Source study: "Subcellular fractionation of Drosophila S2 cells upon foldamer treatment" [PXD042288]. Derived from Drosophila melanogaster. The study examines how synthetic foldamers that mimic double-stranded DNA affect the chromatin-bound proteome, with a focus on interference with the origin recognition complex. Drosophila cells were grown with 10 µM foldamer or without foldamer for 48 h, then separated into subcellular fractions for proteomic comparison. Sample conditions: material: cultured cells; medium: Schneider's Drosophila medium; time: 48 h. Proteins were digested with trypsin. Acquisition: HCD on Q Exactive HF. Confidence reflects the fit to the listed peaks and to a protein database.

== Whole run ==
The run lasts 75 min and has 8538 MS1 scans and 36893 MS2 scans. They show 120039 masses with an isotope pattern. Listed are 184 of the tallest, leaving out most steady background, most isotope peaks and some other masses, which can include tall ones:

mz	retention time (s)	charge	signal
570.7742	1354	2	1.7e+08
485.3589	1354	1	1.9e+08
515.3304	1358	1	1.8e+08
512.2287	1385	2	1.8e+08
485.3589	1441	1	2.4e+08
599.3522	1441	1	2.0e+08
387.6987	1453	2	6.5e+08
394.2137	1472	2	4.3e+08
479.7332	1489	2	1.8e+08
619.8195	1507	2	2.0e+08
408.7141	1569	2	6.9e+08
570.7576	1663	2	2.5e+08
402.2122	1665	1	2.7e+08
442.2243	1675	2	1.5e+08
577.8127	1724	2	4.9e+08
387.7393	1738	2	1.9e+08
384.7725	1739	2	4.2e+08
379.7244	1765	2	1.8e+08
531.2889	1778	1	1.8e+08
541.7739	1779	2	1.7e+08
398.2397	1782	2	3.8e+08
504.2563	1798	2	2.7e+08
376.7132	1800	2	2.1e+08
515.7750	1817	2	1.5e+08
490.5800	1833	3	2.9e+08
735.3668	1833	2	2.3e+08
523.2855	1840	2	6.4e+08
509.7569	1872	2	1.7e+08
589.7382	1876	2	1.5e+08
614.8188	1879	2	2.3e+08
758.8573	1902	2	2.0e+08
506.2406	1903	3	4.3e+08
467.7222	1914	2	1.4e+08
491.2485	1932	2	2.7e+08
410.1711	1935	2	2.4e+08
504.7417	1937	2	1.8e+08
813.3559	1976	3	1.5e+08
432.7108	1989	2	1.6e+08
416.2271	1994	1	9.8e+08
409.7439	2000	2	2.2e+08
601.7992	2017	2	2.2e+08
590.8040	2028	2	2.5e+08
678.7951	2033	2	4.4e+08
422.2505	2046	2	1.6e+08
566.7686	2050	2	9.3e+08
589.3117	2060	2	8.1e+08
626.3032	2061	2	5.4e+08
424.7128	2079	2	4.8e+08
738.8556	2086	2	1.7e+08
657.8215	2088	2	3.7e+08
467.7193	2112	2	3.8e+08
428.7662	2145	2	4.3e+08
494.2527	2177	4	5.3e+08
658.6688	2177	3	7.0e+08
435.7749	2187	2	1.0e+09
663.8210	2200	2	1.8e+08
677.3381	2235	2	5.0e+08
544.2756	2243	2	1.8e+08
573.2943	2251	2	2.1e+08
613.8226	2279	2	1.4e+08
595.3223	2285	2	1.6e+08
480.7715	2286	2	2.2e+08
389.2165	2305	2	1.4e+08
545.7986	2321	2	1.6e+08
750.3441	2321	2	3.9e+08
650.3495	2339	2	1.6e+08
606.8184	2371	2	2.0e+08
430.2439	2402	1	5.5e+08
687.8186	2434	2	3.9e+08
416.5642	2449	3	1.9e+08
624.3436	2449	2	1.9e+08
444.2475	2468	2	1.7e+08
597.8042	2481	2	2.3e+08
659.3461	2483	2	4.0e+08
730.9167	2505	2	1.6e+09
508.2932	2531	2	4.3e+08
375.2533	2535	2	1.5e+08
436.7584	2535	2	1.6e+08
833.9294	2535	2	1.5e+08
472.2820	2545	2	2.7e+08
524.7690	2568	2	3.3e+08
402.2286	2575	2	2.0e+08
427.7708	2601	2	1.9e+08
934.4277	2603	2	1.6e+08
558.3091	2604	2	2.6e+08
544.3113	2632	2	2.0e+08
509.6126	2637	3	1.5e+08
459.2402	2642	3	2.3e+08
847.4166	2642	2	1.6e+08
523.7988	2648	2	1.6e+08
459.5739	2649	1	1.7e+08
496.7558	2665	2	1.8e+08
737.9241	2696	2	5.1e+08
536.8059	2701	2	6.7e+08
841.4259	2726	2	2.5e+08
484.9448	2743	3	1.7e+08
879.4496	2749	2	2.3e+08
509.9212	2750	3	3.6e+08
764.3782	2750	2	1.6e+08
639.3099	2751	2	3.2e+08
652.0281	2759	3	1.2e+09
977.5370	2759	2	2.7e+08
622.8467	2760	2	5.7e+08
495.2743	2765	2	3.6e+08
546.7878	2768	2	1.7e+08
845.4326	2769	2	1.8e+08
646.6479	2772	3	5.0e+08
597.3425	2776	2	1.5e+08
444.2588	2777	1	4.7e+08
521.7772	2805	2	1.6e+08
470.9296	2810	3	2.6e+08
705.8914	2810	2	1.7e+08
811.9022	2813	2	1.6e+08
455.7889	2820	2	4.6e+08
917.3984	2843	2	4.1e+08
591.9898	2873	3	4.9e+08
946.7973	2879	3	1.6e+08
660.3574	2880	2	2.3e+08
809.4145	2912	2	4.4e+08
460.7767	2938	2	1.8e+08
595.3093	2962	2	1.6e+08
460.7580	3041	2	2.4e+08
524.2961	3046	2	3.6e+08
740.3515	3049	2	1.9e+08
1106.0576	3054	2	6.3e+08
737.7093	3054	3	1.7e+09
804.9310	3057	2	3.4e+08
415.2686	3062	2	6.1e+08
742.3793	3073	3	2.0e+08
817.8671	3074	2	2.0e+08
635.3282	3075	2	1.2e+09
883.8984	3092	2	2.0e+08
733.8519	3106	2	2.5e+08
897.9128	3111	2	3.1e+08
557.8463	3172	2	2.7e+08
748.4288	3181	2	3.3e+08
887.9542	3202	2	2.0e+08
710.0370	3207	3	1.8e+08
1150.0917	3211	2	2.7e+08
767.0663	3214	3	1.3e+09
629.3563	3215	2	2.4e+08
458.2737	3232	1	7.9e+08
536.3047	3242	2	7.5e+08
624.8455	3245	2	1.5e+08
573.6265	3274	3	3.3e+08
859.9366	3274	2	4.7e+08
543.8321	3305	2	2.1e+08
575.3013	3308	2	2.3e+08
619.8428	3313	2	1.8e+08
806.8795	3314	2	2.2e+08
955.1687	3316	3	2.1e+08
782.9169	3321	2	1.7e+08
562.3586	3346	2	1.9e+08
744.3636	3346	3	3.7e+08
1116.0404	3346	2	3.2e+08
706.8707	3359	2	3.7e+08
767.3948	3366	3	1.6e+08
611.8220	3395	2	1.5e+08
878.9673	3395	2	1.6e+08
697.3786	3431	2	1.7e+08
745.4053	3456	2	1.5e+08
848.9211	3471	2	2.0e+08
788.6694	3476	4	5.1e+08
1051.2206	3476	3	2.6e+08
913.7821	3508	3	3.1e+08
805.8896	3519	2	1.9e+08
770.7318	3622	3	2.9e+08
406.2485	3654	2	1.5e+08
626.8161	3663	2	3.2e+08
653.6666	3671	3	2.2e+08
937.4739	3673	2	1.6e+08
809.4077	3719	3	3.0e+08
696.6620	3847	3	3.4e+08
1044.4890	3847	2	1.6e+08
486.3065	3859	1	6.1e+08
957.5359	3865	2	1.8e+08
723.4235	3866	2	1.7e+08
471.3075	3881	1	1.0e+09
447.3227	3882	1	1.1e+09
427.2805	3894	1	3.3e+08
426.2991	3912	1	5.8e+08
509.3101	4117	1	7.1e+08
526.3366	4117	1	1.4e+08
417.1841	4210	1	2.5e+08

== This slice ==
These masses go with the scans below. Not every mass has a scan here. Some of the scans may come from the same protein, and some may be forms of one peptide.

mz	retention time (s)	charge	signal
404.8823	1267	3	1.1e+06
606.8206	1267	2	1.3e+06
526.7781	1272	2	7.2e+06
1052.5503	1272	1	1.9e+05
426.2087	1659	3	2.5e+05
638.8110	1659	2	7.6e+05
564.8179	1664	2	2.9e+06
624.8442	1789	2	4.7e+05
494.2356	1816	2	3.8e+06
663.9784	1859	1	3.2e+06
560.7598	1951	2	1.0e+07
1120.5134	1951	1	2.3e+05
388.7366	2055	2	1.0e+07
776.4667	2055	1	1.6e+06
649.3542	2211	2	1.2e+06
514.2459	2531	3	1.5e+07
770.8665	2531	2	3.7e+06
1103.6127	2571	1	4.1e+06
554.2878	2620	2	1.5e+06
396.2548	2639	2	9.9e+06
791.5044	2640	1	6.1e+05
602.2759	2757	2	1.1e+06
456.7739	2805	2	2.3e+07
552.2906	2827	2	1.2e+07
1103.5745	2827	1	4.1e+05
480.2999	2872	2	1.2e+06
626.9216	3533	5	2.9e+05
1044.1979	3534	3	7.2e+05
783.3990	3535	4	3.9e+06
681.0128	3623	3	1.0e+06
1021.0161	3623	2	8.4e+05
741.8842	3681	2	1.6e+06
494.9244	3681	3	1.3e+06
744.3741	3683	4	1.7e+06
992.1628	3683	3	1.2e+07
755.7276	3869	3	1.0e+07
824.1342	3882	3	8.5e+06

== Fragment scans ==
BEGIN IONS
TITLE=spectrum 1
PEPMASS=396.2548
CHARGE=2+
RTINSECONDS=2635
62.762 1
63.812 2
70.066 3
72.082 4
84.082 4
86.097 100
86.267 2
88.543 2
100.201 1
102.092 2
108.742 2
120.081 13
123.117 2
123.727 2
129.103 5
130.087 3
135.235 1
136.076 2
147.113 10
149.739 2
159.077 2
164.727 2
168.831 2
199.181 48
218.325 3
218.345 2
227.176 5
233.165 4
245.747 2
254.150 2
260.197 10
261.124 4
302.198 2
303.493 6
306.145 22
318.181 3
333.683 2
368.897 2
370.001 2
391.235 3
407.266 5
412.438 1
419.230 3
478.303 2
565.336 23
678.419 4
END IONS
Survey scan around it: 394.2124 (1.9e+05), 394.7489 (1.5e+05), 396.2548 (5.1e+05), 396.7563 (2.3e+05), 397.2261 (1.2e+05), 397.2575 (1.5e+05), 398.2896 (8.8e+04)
Ions assigned: imm(L/I) = 86.10 | a2 = 199.18 | y5 = 565.34 | int(SAF) = 306.15 | imm(F) = 120.08 | y2 = 260.20 | y1 = 147.11 | y1-H2O = 129.10 | b2 = 227.18 | y3 = 407.27 | imm(K-NH3) = 84.08 | y6 = 678.42 | int(ISAF) = 419.23 | y1-NH3 = 130.09 | int(SA) = 159.08 | y4 = 478.30
Hits:
- LISAFIK (0.99)

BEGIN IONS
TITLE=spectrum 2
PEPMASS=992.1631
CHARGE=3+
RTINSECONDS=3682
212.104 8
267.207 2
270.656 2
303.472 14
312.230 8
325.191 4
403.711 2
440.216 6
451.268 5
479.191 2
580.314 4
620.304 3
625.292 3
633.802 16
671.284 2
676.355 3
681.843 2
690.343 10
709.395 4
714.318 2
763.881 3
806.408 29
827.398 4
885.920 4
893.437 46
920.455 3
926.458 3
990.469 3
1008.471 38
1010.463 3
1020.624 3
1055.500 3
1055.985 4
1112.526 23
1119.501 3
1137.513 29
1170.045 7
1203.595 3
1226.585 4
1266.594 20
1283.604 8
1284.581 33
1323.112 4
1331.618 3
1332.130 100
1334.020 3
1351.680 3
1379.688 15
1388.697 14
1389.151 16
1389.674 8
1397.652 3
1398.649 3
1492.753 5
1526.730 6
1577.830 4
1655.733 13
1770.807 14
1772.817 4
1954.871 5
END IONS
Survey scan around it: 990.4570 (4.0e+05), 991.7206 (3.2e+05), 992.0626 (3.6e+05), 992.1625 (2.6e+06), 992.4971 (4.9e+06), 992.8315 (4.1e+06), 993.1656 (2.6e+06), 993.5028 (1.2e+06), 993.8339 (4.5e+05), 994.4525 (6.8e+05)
Ions assigned: y22^2+ = 1332.13 | y7 = 893.44 | y8 = 1008.47 | y10 = 1284.58 | y6 = 806.41 | y9 = 1137.51 | y18^2+ = 1112.53 | y23-H2O^2+ = 1379.69 | y23^2+ = 1388.70 | y13 = 1655.73 | y21^2+ = 1283.60 | b3 = 312.23 | int(PN) = 212.10 | y19^2+ = 1170.05 | int(PNLD) = 440.22 | y12 = 1526.73 | y16 = 1954.87 | y3 = 451.27 | y4 = 580.31 | y20^2+ = 1226.59 | y22-H2O^2+ = 1323.11 | b14 = 1577.83 | y17^2+ = 1055.99 | int(IPN) = 325.19 | y11 iso1 = 1398.65 | y8-H2O = 990.47 | y11 = 1397.65 | b9 = 1020.62 | y9-H2O = 1119.50 | y6^2+ = 403.71
Hits:
- VVIPNLDIRPSDEEIFEDSPEEYIR (0.99)

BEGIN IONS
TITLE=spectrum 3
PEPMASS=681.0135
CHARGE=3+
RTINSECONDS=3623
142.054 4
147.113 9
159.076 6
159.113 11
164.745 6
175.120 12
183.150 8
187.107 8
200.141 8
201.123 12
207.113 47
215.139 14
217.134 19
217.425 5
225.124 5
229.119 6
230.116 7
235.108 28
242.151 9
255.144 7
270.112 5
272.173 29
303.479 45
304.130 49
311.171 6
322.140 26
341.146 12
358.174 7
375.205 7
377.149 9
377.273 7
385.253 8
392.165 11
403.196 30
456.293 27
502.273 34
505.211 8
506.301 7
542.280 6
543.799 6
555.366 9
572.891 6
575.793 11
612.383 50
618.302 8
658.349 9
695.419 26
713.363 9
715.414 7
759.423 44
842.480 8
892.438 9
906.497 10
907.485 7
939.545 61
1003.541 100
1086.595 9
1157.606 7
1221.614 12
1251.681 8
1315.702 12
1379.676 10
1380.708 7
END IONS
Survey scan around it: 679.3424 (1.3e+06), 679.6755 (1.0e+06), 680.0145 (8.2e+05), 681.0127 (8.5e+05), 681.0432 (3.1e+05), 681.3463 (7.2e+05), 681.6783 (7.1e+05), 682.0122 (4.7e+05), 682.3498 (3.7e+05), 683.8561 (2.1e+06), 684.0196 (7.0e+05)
Ions assigned: y9 = 1003.54 | y9-CH4SO = 939.55 | y6 = 612.38 | b3-H2O = 304.13 | a2 = 207.11 | y7 = 759.42 | y9^2+ = 502.27 | b4-H2O = 403.20 | y2 = 272.17 | b2 = 235.11 | y4 = 456.29 | y7-CH4SO = 695.42 | b3 = 322.14 | y11 = 1221.61 | y1 = 175.12 | y10^2+ = 575.79 | int(M[+15.9949]PF) = 392.17 | int(SV-CO) = 159.11 | y13 = 1379.68 | y8 = 906.50 | int(LQ) = 242.15 | int(SAAM[+15.9949]) = 377.15 | y5 = 555.37 | int(SV) = 187.11 | y3 = 385.25 | int(SAA) = 230.12 | y2-NH3 = 255.14 | int(QSAA) = 358.17 | int(SA) = 159.08
Hits:
- SFSVLQSAAM[+15.9949]PFM[+15.9949]GVALPR (0.99)

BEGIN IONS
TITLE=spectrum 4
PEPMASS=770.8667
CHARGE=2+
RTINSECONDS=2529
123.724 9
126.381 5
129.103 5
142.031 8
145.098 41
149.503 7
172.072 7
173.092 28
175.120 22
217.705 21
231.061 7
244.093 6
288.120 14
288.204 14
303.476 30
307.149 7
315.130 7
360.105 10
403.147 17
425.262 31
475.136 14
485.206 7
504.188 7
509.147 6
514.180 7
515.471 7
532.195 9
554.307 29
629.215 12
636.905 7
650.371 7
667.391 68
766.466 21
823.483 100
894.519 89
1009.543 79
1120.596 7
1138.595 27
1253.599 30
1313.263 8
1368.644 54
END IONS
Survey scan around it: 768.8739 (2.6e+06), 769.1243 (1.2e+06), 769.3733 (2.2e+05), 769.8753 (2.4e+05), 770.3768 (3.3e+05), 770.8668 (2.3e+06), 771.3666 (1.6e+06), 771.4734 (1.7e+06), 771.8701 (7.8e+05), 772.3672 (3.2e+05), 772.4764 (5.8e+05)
Ions assigned: y7 = 823.48 | y8 = 894.52 | y9 = 1009.54 | y5 = 667.39 | y12 = 1368.64 | a2 = 145.10 | y3 = 425.26 | y4 = 554.31 | b2 = 173.09 | y10 = 1138.60 | y1 = 175.12 | y6 = 766.47 | b4 = 403.15 | b3 = 288.12 | int(DDED) = 475.14 | y2 = 288.20 | int(DDE) = 360.11 | b5 = 532.20 | int(DD) = 231.06 | b5-H2O = 514.18 | y5-NH3 = 650.37 | int(DAG) = 244.09
Hits:
- TADDEDAGVLEHLR (0.99)

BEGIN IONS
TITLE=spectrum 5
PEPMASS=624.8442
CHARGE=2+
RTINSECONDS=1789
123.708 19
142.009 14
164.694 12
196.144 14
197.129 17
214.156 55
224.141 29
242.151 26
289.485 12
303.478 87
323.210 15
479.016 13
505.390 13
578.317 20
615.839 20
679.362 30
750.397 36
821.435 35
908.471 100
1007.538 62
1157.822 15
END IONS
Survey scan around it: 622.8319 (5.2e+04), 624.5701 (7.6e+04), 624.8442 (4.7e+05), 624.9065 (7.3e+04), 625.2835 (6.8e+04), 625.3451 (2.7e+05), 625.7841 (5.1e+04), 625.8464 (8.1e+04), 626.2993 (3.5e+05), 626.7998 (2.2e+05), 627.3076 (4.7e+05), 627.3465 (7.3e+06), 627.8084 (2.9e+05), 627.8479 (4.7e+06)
Ions assigned: y10 = 908.47 | y11 = 1007.54 | a2 = 214.16 | y8 = 750.40 | y9 = 821.44 | y7 = 679.36 | b2-H2O = 224.14 | b2 = 242.15 | parent-H2O^2+ = 615.84 | y6 = 578.32 | b3-H2O = 323.21
Hits:
- QLVSAATGTTATK (0.99)

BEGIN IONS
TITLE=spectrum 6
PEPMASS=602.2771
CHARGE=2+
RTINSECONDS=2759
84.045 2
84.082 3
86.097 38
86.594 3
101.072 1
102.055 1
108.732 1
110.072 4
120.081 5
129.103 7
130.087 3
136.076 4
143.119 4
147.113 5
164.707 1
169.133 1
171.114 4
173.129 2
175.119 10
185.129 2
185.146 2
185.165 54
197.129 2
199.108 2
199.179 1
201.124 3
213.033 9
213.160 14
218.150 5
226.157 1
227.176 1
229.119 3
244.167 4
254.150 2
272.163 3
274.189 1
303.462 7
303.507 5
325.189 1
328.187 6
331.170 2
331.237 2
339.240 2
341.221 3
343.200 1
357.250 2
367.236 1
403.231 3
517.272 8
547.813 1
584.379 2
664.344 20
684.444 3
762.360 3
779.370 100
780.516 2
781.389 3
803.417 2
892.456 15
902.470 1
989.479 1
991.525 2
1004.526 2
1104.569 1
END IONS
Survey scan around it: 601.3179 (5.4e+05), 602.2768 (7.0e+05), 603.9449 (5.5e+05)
Ions assigned: no ion series assigned
Hits: no peptide assigned

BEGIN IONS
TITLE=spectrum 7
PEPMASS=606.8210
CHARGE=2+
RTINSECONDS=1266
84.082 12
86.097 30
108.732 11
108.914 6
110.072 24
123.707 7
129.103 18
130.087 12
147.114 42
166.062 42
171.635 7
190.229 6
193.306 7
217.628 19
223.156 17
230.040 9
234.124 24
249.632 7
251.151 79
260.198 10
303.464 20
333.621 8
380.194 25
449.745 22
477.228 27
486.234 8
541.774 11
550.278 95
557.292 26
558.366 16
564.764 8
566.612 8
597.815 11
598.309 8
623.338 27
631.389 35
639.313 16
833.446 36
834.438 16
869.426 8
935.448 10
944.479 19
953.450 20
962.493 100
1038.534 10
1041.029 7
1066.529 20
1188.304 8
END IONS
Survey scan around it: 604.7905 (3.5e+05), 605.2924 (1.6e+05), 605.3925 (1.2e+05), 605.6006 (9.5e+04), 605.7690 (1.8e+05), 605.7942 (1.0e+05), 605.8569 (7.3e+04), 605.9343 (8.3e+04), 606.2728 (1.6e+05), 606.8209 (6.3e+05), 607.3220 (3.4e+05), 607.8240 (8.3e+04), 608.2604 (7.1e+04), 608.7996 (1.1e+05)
Ions assigned: y8 = 962.49 | y9^2+ = 550.28 | b2 = 251.15 | y1 = 147.11 | y7 = 833.45 | y5 = 631.39 | imm(L/I) = 86.10 | b8^2+ = 477.23 | b3 = 380.19 | imm(H) = 110.07 | b8 = 953.45 | b9 = 1066.53 | y8-H2O = 944.48 | y1-H2O = 129.10 | a2 = 223.16 | y1-NH3 = 130.09 | imm(K-NH3) = 84.08 | parent-H2O^2+ = 597.82 | y9-NH3^2+ = 541.77 | b8-H2O = 935.45 | y2 = 260.20 | a9 = 1038.53 | parent-NH3^2+ = 598.31
Hits:
- IHESDRNTIK (0.99)

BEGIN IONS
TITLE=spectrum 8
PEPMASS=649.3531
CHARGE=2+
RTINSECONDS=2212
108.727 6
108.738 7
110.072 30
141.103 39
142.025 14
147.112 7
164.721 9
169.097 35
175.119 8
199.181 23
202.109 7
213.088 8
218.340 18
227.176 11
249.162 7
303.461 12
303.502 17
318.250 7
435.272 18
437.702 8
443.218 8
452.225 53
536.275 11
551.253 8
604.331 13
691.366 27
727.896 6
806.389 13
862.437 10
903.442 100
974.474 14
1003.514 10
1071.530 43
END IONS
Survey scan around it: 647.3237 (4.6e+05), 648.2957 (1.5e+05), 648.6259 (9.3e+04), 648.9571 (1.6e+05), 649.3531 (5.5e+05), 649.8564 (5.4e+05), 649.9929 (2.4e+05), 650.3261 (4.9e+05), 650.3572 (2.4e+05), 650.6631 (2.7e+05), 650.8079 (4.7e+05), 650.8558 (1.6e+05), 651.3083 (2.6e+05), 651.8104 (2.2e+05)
Ions assigned: y9 = 903.44 | y9^2+ = 452.23 | y11 = 1071.53 | int(PA-CO) = 141.10 | int(PA) = 169.10 | y7 = 691.37 | a2 = 199.18 | y10 = 974.47 | y6 = 604.33 | y8 = 806.39 | y11^2+ = 536.28 | b2 = 227.18 | int(PD) = 213.09 | y9-H2O^2+ = 443.22 | y1 = 147.11
Hits:
- LLPAPDSPSVSSK (0.99)

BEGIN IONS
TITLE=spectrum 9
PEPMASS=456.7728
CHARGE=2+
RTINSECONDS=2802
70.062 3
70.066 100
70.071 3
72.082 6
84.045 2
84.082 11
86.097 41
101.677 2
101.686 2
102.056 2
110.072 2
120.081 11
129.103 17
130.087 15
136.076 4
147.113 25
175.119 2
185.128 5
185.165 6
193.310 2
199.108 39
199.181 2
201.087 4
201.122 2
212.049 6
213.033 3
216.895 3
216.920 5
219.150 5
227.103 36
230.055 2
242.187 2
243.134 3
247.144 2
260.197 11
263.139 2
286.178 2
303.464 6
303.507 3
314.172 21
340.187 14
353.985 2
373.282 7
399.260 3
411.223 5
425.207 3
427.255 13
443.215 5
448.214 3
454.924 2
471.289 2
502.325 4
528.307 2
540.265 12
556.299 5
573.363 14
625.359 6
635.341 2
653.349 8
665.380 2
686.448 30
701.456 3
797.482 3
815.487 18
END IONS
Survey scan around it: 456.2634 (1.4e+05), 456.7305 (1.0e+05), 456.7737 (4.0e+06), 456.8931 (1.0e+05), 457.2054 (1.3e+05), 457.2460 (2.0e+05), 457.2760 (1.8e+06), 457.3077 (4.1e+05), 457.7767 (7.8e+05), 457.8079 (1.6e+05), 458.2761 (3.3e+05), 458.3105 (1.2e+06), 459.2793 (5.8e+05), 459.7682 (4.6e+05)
Ions assigned: imm(P) = 70.07 | imm(L/I) = 86.10 | y1 = 147.11 | y1-H2O = 129.10 | y1-NH3 = 130.09 | b5 = 540.27 | y2 = 260.20 | imm(K-NH3) = 84.08 | b6 = 653.35 | y3 = 373.28 | imm(V) = 72.08 | a6 = 625.36 | b4 = 411.22 | y4 = 502.33 | int(EI) = 243.13 | imm(E) = 102.06 | y2-H2O = 242.19 | imm(E-H2O) = 84.05 | b6-H2O = 635.34
Hits:
- VPVDEIIK (0.35)
- DVVEPLIK (0.30)
- PVVDEIIK (0.10)

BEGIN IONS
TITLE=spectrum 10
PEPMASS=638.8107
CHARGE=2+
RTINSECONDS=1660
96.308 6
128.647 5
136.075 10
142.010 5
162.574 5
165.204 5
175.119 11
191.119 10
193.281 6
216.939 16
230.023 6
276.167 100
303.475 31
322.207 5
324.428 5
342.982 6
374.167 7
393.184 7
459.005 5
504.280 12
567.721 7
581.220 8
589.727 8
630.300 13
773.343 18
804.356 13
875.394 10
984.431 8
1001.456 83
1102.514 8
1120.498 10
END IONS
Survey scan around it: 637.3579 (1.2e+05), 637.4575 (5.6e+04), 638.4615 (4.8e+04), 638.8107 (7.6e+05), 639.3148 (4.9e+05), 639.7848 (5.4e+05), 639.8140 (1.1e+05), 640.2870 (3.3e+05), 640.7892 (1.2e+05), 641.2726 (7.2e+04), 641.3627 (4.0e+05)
Ions assigned: y2 = 276.17 | b9 = 1001.46 | b7 = 773.34 | parent-NH3^2+ = 630.30 | y4 = 504.28 | y1 = 175.12 | b10 = 1102.51 | b9-NH3 = 984.43 | y3-NH3 = 374.17
Hits:
- RDIEGSDIDTR (0.90)

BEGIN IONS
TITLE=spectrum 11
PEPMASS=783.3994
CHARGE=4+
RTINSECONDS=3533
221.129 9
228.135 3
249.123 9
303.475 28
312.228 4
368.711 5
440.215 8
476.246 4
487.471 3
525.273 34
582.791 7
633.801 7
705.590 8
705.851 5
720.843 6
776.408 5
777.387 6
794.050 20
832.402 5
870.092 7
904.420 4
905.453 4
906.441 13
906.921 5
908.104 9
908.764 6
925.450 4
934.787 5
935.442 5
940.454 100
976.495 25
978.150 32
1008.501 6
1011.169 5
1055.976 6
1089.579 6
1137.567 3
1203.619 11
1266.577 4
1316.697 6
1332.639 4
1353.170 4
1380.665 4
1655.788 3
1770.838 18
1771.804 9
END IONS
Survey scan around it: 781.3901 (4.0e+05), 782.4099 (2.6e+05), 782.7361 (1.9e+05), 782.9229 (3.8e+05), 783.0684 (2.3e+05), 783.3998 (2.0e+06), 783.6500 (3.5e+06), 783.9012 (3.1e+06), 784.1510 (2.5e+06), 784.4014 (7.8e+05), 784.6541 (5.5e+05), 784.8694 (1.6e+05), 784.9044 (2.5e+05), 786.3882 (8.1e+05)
Ions assigned: y23^3+ = 940.45 | y8^2+ = 525.27 | y24^3+ = 978.15 | y19^3+ = 794.05 | y14^2+ = 906.44 | y22^3+ = 908.10 | int(PNLD) = 440.22 | y23^4+ = 705.59 | y9^2+ = 582.79 | y21^3+ = 870.09 | y11^2+ = 720.84 | y12^2+ = 777.39 | y17^2+ = 1055.98 | y25^3+ = 1011.17 | y20^3+ = 832.40 | y5^2+ = 368.71 | b3 = 312.23 | int(NL) = 228.14
Hits:
- VVIPNLDIRPSDEEIFEDSPEEYIRR (0.99)

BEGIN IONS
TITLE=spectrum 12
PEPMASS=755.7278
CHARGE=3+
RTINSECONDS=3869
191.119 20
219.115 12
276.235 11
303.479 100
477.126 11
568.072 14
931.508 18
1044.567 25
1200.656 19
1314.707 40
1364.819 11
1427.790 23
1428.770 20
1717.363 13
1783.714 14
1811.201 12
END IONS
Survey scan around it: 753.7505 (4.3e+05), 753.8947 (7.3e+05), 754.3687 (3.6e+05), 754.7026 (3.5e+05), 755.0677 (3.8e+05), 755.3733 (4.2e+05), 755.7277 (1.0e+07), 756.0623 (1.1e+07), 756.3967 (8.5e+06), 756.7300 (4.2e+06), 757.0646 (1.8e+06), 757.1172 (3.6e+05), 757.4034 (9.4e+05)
Ions assigned: y12 = 1314.71 | y9 = 1044.57 | y13 = 1427.79 | a2 = 191.12 | y11 = 1200.66 | y8 = 931.51 | b2 = 219.12
Hits:
- FASGDFNVINGVLQTAHSLFK (0.90)

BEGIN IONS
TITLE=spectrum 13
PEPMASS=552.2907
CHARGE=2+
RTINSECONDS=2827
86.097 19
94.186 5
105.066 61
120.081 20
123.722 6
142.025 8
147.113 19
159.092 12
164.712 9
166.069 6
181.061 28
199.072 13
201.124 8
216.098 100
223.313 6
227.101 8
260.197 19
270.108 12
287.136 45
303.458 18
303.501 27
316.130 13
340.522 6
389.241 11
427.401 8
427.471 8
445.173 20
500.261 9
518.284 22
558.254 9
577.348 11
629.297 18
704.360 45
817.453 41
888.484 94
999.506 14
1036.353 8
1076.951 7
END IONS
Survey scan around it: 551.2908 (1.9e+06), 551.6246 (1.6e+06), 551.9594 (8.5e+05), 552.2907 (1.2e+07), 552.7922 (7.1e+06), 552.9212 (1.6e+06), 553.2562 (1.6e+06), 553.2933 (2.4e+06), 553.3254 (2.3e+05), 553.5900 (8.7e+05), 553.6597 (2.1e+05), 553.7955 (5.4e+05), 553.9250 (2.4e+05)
Ions assigned: b2 = 216.10 | y7 = 888.48 | y5 = 704.36 | b3 = 287.14 | y6 = 817.45 | y4 = 518.28 | int(WEE) = 445.17 | y1 = 147.11 | y2 = 260.20 | imm(L/I) = 86.10 | y8-NH3 = 999.51 | int(WE) = 316.13 | b2-NH3 = 199.07 | b3-NH3 = 270.11 | imm(W) = 159.09 | y3 = 389.24 | y8-NH3^2+ = 500.26 | int(LWEE) = 558.25
Hits:
- SQALWEEIK (0.99)

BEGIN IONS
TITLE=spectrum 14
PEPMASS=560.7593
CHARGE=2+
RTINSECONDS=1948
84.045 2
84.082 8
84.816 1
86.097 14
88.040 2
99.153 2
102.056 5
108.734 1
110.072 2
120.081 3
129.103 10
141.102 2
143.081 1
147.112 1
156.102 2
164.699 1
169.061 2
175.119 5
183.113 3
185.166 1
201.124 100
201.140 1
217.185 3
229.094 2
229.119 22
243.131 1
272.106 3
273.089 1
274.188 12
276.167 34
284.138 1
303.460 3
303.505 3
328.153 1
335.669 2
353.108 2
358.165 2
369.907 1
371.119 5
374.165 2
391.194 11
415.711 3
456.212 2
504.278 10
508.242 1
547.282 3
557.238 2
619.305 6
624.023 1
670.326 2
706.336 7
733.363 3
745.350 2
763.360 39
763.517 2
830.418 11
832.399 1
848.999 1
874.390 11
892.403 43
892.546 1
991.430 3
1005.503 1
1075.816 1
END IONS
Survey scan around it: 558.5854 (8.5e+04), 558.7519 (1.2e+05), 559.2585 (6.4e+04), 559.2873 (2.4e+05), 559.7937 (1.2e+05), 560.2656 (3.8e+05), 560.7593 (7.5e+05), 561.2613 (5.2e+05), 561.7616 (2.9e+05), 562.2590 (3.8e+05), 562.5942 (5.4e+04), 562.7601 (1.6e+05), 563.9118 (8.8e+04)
Compared with scan 10, this peptide measures about 156.10 Da lighter. The peaks in common include that scan's y1, y2 and y4.
Ions assigned: a2 = 201.12 | y8 = 892.40 | y7 = 763.36 | y2 = 276.17 | b2 = 229.12 | imm(L/I) = 86.10 | y8-H2O = 874.39 | y3 = 391.19 | y4 = 504.28 | y6 = 706.34 | y5 = 619.31 | y1 = 175.12 | imm(E) = 102.06 | y7-H2O = 745.35 | imm(E-H2O) = 84.05 | b3 = 358.17 | y3-NH3 = 374.17 | a1 = 88.04
Hits:
- DIEGSDIDTR (0.99)

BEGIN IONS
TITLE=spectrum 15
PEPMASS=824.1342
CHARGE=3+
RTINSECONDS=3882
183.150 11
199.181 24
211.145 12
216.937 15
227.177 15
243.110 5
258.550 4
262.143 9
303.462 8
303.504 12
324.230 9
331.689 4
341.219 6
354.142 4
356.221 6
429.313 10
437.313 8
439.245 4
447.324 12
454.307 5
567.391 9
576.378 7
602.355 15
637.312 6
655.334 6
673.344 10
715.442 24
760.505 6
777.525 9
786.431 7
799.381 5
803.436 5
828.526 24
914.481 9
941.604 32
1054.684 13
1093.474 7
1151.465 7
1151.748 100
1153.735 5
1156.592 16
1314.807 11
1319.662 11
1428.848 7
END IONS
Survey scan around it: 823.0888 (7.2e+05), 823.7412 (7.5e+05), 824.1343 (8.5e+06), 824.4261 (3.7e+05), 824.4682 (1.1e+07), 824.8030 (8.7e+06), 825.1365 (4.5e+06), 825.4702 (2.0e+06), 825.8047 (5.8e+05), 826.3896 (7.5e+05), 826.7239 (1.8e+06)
Ions assigned: y10 = 1151.75 | y8 = 941.60 | y6 = 715.44 | a2 = 199.18 | y7 = 828.53 | b10 = 1156.59 | b2 = 227.18 | y5 = 602.36 | y9 = 1054.68 | int(PI) = 211.15 | b11 = 1319.66 | y11 = 1314.81 | int(PI-CO) = 183.15 | b6 = 673.34 | int(PIL) = 324.23 | y2 = 262.14 | b8 = 914.48 | int(PILL) = 437.31 | y10^2+ = 576.38 | b7 = 786.43 | y12 = 1428.85 | int(LLN) = 341.22 | b3 = 356.22 | b6-H2O = 655.33 | int(LLLN) = 454.31 | int(QN) = 243.11
Hits:
- LLESTELQQNYPILLLNLIDK (0.99)

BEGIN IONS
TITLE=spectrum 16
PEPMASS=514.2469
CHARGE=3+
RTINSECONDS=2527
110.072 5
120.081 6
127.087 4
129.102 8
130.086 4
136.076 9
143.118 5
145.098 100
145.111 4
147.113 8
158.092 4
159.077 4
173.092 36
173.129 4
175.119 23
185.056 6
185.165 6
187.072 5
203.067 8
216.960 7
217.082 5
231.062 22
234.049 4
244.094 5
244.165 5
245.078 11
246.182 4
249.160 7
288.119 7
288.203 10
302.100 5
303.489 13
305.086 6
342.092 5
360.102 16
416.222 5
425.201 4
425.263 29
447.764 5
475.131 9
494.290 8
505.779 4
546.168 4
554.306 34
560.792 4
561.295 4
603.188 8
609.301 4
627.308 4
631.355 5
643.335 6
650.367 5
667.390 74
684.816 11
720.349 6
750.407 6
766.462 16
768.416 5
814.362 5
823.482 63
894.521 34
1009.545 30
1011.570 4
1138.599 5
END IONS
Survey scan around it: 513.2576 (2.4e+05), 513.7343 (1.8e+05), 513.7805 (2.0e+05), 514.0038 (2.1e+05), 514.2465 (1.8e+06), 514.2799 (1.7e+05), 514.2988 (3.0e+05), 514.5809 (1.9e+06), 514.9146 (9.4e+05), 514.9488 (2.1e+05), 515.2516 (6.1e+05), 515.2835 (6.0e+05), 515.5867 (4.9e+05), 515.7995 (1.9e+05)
Same neutral mass as scan 4, at another charge and at about the same time. Recurring here: that scan's y3, y4, y5, y6, y7, y8, y9 and y10.
Ions assigned: a2 = 145.10 | y5 = 667.39 | y7 = 823.48 | b2 = 173.09 | y8 = 894.52 | y4 = 554.31 | y9 = 1009.55 | y3 = 425.26 | y1 = 175.12 | int(DD) = 231.06 | int(DDE) = 360.10 | y6 = 766.46 | y12^2+ = 684.82 | int(DE) = 245.08 | y2 = 288.20 | int(DDED) = 475.13 | int(DD-CO) = 203.07 | b3 = 288.12 | y13^2+ = 720.35 | y10 = 1138.60 | int(AD) = 187.07 | imm(H) = 110.07 | y8^2+ = 447.76 | int(DE-CO) = 217.08 | int(DDE-H2O) = 342.09 | int(DAG) = 244.09 | int(ADD) = 302.10 | y5-NH3 = 650.37 | y1-NH3 = 158.09 | y11^2+ = 627.31 | y10-H2O^2+ iso1 = 561.30 | y10-H2O^2+ = 560.79 | int(AD-CO) = 159.08
Hits:
- TADDEDAGVLEHLR (0.99)

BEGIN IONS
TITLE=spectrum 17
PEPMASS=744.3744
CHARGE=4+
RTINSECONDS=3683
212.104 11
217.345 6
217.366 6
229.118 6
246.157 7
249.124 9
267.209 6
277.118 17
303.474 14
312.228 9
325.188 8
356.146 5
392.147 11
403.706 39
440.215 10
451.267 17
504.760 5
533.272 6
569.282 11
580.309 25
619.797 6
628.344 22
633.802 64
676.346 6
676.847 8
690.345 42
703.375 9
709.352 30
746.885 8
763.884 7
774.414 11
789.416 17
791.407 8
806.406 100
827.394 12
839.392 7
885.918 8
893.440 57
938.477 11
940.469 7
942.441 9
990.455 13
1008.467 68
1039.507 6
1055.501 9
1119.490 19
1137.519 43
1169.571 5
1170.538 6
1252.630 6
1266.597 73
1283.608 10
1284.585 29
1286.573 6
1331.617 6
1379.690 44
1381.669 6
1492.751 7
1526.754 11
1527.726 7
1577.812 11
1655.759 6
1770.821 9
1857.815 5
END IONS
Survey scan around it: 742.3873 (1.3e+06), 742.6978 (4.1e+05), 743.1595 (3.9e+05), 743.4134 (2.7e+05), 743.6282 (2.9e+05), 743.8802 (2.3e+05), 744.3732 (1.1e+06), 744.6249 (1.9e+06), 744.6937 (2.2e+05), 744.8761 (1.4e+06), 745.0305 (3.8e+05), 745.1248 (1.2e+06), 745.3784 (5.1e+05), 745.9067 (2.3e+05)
Same neutral mass as scan 2, at another charge and at about the same time. The peaks in common include that scan's y6, y6^2+, y7, y8, y9, y10, y13 and y21^2+.
Ions assigned: y6 = 806.41 | y8 = 1008.47 | y7 = 893.44 | y23-H2O^2+ = 1379.69 | y9 = 1137.52 | y6^2+ = 403.71 | y5 = 709.35 | y10 = 1284.59 | y4 = 580.31 | y9-H2O = 1119.49 | b14^2+ = 789.42 | y3 = 451.27 | int(FE) = 277.12 | y8-H2O = 990.46 | int(FED) = 392.15 | int(PN) = 212.10 | b14 = 1577.81 | int(PNLD) = 440.22 | y21^2+ = 1283.61 | b3 = 312.23 | int(FE-CO) = 249.12 | int(IPN) = 325.19 | int(LD) = 229.12 | y13 = 1655.76 | y15 = 1857.82 | int(PEE) = 356.15
Hits:
- VVIPNLDIRPSDEEIFEDSPEEYIR (0.99)

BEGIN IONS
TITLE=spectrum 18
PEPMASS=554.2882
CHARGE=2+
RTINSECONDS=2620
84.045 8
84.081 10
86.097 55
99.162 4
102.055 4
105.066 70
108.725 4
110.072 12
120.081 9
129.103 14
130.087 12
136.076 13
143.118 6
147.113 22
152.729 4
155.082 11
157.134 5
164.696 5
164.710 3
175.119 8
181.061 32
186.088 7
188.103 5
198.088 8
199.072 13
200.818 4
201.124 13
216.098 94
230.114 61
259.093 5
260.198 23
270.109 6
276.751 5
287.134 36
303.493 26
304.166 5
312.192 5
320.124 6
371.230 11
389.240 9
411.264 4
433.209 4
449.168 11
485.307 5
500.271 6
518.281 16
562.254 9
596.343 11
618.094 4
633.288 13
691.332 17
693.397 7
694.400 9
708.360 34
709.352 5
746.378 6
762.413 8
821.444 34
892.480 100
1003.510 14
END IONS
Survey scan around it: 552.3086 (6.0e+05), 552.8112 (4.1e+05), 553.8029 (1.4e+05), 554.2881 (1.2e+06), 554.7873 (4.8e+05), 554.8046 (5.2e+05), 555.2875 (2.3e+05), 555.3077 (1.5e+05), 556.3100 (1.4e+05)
Compared with scan 13, the neutral mass is about 3.99 Da heavier. The peaks in common include that scan's b2, b3, y1, y2, y3 and y4. Shifted by that mass: scan 13's y5 to 708.36, y6 to 821.44, y7 to 892.48.
Ions assigned: y7 = 892.48 | b2 = 216.10 | imm(L/I) = 86.10 | b3 = 287.13 | y5 = 708.36 | y6 = 821.44 | y2 = 260.20 | y1 = 147.11 | y5-NH3 = 691.33 | y4 = 518.28 | y8-NH3 = 1003.51 | y1-H2O = 129.10 | b2-NH3 = 199.07 | y1-NH3 = 130.09 | y3-H2O = 371.23 | int(W[+3.9949]EE) = 449.17 | imm(K-NH3) = 84.08 | y3 = 389.24 | int(LW[+3.9949]EE) = 562.25 | imm(E-H2O) = 84.05 | b2-H2O = 198.09 | b3-NH3 = 270.11 | int(W[+3.9949]E) = 320.12 | y4-H2O = 500.27 | int(LW[+3.9949]) = 304.17 | a2 = 188.10 | int(EE) = 259.09 | int(LW[+3.9949]E) = 433.21 | imm(E) = 102.06
Hits:
- SQALW[+3.9949]EEIK (0.90)

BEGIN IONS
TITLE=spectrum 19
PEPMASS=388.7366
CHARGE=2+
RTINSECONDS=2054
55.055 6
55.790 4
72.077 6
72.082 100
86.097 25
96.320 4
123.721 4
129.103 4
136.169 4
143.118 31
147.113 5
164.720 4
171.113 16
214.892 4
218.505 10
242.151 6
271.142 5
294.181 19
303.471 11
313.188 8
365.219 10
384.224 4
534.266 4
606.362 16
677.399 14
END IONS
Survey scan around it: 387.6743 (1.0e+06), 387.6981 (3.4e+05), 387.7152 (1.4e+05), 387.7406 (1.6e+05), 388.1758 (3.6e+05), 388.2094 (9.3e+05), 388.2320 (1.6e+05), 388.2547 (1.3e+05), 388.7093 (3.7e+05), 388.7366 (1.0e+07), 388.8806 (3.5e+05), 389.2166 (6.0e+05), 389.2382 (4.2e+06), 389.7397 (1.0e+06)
Ions assigned: imm(V) = 72.08 | a2 = 143.12 | imm(L/I) = 86.10 | y2 = 294.18 | y6 = 606.36 | b2 = 171.11 | y7 = 677.40 | y3 = 365.22 | int(AGAI) = 313.19 | int(GAI) = 242.15 | y1 = 147.11 | y1-H2O = 129.10
Hits:
- VAGAIAFK (0.99)

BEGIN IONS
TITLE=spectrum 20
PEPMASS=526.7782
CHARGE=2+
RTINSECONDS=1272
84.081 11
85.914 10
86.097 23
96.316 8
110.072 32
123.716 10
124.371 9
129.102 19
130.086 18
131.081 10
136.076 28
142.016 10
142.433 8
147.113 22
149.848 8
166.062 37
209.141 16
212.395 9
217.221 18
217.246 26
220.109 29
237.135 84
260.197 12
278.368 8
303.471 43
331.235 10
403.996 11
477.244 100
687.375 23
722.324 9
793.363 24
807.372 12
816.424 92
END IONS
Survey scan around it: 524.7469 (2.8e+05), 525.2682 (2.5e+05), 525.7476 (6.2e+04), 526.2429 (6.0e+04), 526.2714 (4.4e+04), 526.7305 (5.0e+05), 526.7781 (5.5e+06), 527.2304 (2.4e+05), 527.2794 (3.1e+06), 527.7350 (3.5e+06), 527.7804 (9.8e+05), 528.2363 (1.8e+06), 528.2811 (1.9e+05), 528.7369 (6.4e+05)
Ions assigned: y9^2+ = 477.24 | y8 = 816.42 | b2 = 237.14 | imm(H) = 110.07 | b8 = 793.36 | y7 = 687.38 | imm(L/I) = 86.10 | y1 = 147.11 | y1-H2O = 129.10 | y1-NH3 = 130.09 | a2 = 209.14 | y2 = 260.20 | imm(K-NH3) = 84.08 | y3 = 331.24 | b7 = 722.32
Hits:
- VHENNAGALK (0.99)

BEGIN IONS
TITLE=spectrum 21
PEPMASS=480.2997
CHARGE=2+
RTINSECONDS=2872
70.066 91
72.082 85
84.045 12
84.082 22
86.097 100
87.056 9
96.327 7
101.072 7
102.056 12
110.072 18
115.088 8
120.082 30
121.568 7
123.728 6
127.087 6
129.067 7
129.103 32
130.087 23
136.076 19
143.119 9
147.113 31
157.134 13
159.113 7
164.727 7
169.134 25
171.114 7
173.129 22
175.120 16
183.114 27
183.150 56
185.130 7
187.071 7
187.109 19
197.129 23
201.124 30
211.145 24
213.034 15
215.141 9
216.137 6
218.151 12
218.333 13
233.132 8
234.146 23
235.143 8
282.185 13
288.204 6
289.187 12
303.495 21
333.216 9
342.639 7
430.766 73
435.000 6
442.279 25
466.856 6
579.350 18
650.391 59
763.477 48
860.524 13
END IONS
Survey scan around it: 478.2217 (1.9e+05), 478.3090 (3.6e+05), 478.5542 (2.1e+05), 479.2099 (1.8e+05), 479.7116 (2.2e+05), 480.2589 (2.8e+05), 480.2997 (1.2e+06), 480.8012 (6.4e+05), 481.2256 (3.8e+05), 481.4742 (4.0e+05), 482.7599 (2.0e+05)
Ions assigned: imm(L/I) = 86.10 | imm(P) = 70.07 | imm(V) = 72.08 | y8^2+ = 430.77 | y6 = 650.39 | int(PL-CO) = 183.15 | y7 = 763.48 | y1-H2O = 129.10 | y1 = 147.11 | imm(F) = 120.08 | a2 = 169.13 | int(PL) = 211.15 | b2 = 197.13 | y1-NH3 = 130.09 | y2 = 234.15 | imm(K-NH3) = 84.08 | int(VS) = 187.11 | y5 = 579.35 | y8 = 860.52 | int(LA-CO) = 157.13 | int(PLA) = 282.19 | int(AV-CO) = 143.12 | y3 = 333.22 | int(AV) = 171.11 | int(LA) = 185.13 | int(VS-CO) = 159.11 | y2-H2O = 216.14
Hits:
- VPLAVFVSK (0.99)

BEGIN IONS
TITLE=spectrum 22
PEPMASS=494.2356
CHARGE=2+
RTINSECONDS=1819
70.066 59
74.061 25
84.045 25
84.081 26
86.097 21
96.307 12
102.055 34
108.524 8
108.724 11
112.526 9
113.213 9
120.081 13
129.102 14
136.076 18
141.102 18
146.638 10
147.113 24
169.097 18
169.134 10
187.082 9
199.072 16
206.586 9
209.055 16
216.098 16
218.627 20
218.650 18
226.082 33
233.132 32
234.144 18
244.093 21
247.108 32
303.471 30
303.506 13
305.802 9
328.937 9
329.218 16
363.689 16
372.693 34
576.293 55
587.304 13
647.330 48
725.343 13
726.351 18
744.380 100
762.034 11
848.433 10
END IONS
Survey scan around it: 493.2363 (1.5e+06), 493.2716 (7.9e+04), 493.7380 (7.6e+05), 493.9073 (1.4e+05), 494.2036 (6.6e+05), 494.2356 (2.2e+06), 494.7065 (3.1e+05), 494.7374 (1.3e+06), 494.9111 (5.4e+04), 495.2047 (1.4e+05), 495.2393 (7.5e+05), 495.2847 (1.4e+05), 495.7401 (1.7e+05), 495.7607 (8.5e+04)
Ions assigned: y6 = 744.38 | imm(P) = 70.07 | y4 = 576.29 | y5 = 647.33 | a1 = 102.06 | y6^2+ = 372.69 | b2-H2O = 226.08 | imm(T) = 74.06 | imm(E-H2O) = 84.05 | b2 = 244.09 | int(PA-CO) = 141.10 | int(PA) = 169.10 | a2 = 216.10 | y6-H2O^2+ = 363.69
Hits:
- ENPATNWR (0.50)

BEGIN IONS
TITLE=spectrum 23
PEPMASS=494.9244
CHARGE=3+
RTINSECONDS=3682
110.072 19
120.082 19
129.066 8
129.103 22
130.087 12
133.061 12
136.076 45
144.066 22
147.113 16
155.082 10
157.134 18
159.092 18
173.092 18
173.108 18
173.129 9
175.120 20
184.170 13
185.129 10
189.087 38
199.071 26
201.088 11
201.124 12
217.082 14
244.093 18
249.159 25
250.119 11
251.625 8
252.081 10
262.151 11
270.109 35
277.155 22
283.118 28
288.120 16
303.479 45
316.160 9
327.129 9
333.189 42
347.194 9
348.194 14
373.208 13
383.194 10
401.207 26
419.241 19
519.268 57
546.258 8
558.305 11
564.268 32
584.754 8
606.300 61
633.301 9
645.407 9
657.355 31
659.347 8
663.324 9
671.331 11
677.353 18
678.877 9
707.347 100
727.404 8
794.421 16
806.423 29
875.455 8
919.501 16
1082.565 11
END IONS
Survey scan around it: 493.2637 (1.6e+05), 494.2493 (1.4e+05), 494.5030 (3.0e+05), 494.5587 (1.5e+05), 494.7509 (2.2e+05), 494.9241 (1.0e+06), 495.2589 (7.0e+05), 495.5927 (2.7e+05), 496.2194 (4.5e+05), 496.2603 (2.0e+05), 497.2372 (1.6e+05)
Ions assigned: y6 = 707.35 | y5 = 606.30 | y4 = 519.27 | imm(Y) = 136.08 | y3 = 333.19 | a2 = 189.09 | b3-H2O = 270.11 | b5 = 564.27 | y7 = 806.42 | b2-H2O = 199.07 | b4 = 401.21 | int(IY-CO) = 249.16 | int(IY) = 277.16 | y1 = 175.12 | int(TA) = 173.09 | imm(W) = 159.09 | int(AI-CO) = 157.13 | b6 = 677.35 | b3 = 288.12 | y8 = 919.50 | b2 = 217.08 | int(AIY) = 348.19 | a4 = 373.21 | int(VT) = 201.12 | y2 = 262.15 | y9 = 1082.57 | int(AI) = 185.13 | b4-H2O = 383.19 | int(TA-H2O) = 155.08 | y3-NH3 = 316.16 | int(VT-CO) = 173.13 | b6-H2O = 659.35 | y4-NH3^2+ = 251.63 | b5-H2O = 546.26
Hits:
- DTAIYLVTSWASR (0.99)

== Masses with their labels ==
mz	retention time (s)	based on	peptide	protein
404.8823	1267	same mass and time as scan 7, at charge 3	IHESDRNTIK	Cse1
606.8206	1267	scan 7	IHESDRNTIK	Cse1
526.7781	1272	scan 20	VHENNAGALK	Cse1
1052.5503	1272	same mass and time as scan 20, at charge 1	VHENNAGALK	Cse1
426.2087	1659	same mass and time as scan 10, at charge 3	RDIEGSDIDTR	Cse1
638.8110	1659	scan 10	RDIEGSDIDTR	Cse1
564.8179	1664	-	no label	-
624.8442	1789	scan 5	QLVSAATGTTATK	Nulp1
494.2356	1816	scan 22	ENPATNWR (only a guess)	Cse1, if the peptide is right
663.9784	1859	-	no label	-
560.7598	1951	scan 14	DIEGSDIDTR	Cse1
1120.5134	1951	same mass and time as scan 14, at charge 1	DIEGSDIDTR	Cse1
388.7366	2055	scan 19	VAGAIAFK	Cse1
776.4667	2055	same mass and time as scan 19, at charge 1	VAGAIAFK	Cse1
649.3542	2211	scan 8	LLPAPDSPSVSSK	Nulp1
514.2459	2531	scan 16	TADDEDAGVLEHLR	Cse1
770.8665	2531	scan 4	TADDEDAGVLEHLR	Cse1
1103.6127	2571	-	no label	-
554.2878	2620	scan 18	SQALW[+3.9949]EEIK	Cse1
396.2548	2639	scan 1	LISAFIK	Cse1
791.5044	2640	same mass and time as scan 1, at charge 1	LISAFIK	Cse1
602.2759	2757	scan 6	no label	-
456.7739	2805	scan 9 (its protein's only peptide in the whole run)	VPVDEIIK (only a guess)	Kazal-like domain-containing protein (Q9VYH8), if the peptide is right (rests on one peptide)
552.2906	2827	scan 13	SQALWEEIK	Cse1
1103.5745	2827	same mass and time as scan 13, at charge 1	SQALWEEIK	Cse1
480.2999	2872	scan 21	VPLAVFVSK	Nulp1
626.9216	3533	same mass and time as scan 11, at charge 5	VVIPNLDIRPSDEEIFEDSPEEYIRR	Cse1
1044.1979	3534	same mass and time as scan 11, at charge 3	VVIPNLDIRPSDEEIFEDSPEEYIRR	Cse1
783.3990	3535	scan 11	VVIPNLDIRPSDEEIFEDSPEEYIRR	Cse1
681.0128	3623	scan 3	SFSVLQSAAM[+15.9949]PFM[+15.9949]GVALPR	Cse1
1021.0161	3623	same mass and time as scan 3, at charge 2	SFSVLQSAAM[+15.9949]PFM[+15.9949]GVALPR	Cse1
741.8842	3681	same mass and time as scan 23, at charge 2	DTAIYLVTSWASR	Cse1
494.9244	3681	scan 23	DTAIYLVTSWASR	Cse1
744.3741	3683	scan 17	VVIPNLDIRPSDEEIFEDSPEEYIR	Cse1
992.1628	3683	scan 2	VVIPNLDIRPSDEEIFEDSPEEYIR	Cse1
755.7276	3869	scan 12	FASGDFNVINGVLQTAHSLFK	Cse1
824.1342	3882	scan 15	LLESTELQQNYPILLLNLIDK	Cse1

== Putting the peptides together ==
- Scans 1, 2, 3, 4, 7, 10, 11, 12, 13, 14, 15, 16, 17, 18, 19, 20 and 23: 14 peptides of Exportin-2 (Cse1, Q9XZU1). These scans cover residues 32-52, 61-68, 87-96, 141-161, 169-177, 200-209, 258-271, 350-385, 431-443, 582-600 and 712-718 of its 975 residues. Scan 22 may belong here too.
- Scans 5, 8 and 21: 3 peptides of BcDNA.GH11023 (Nulp1, Q9Y109). These scans cover residues 138-150, 212-224 and 546-554 of its 702 residues.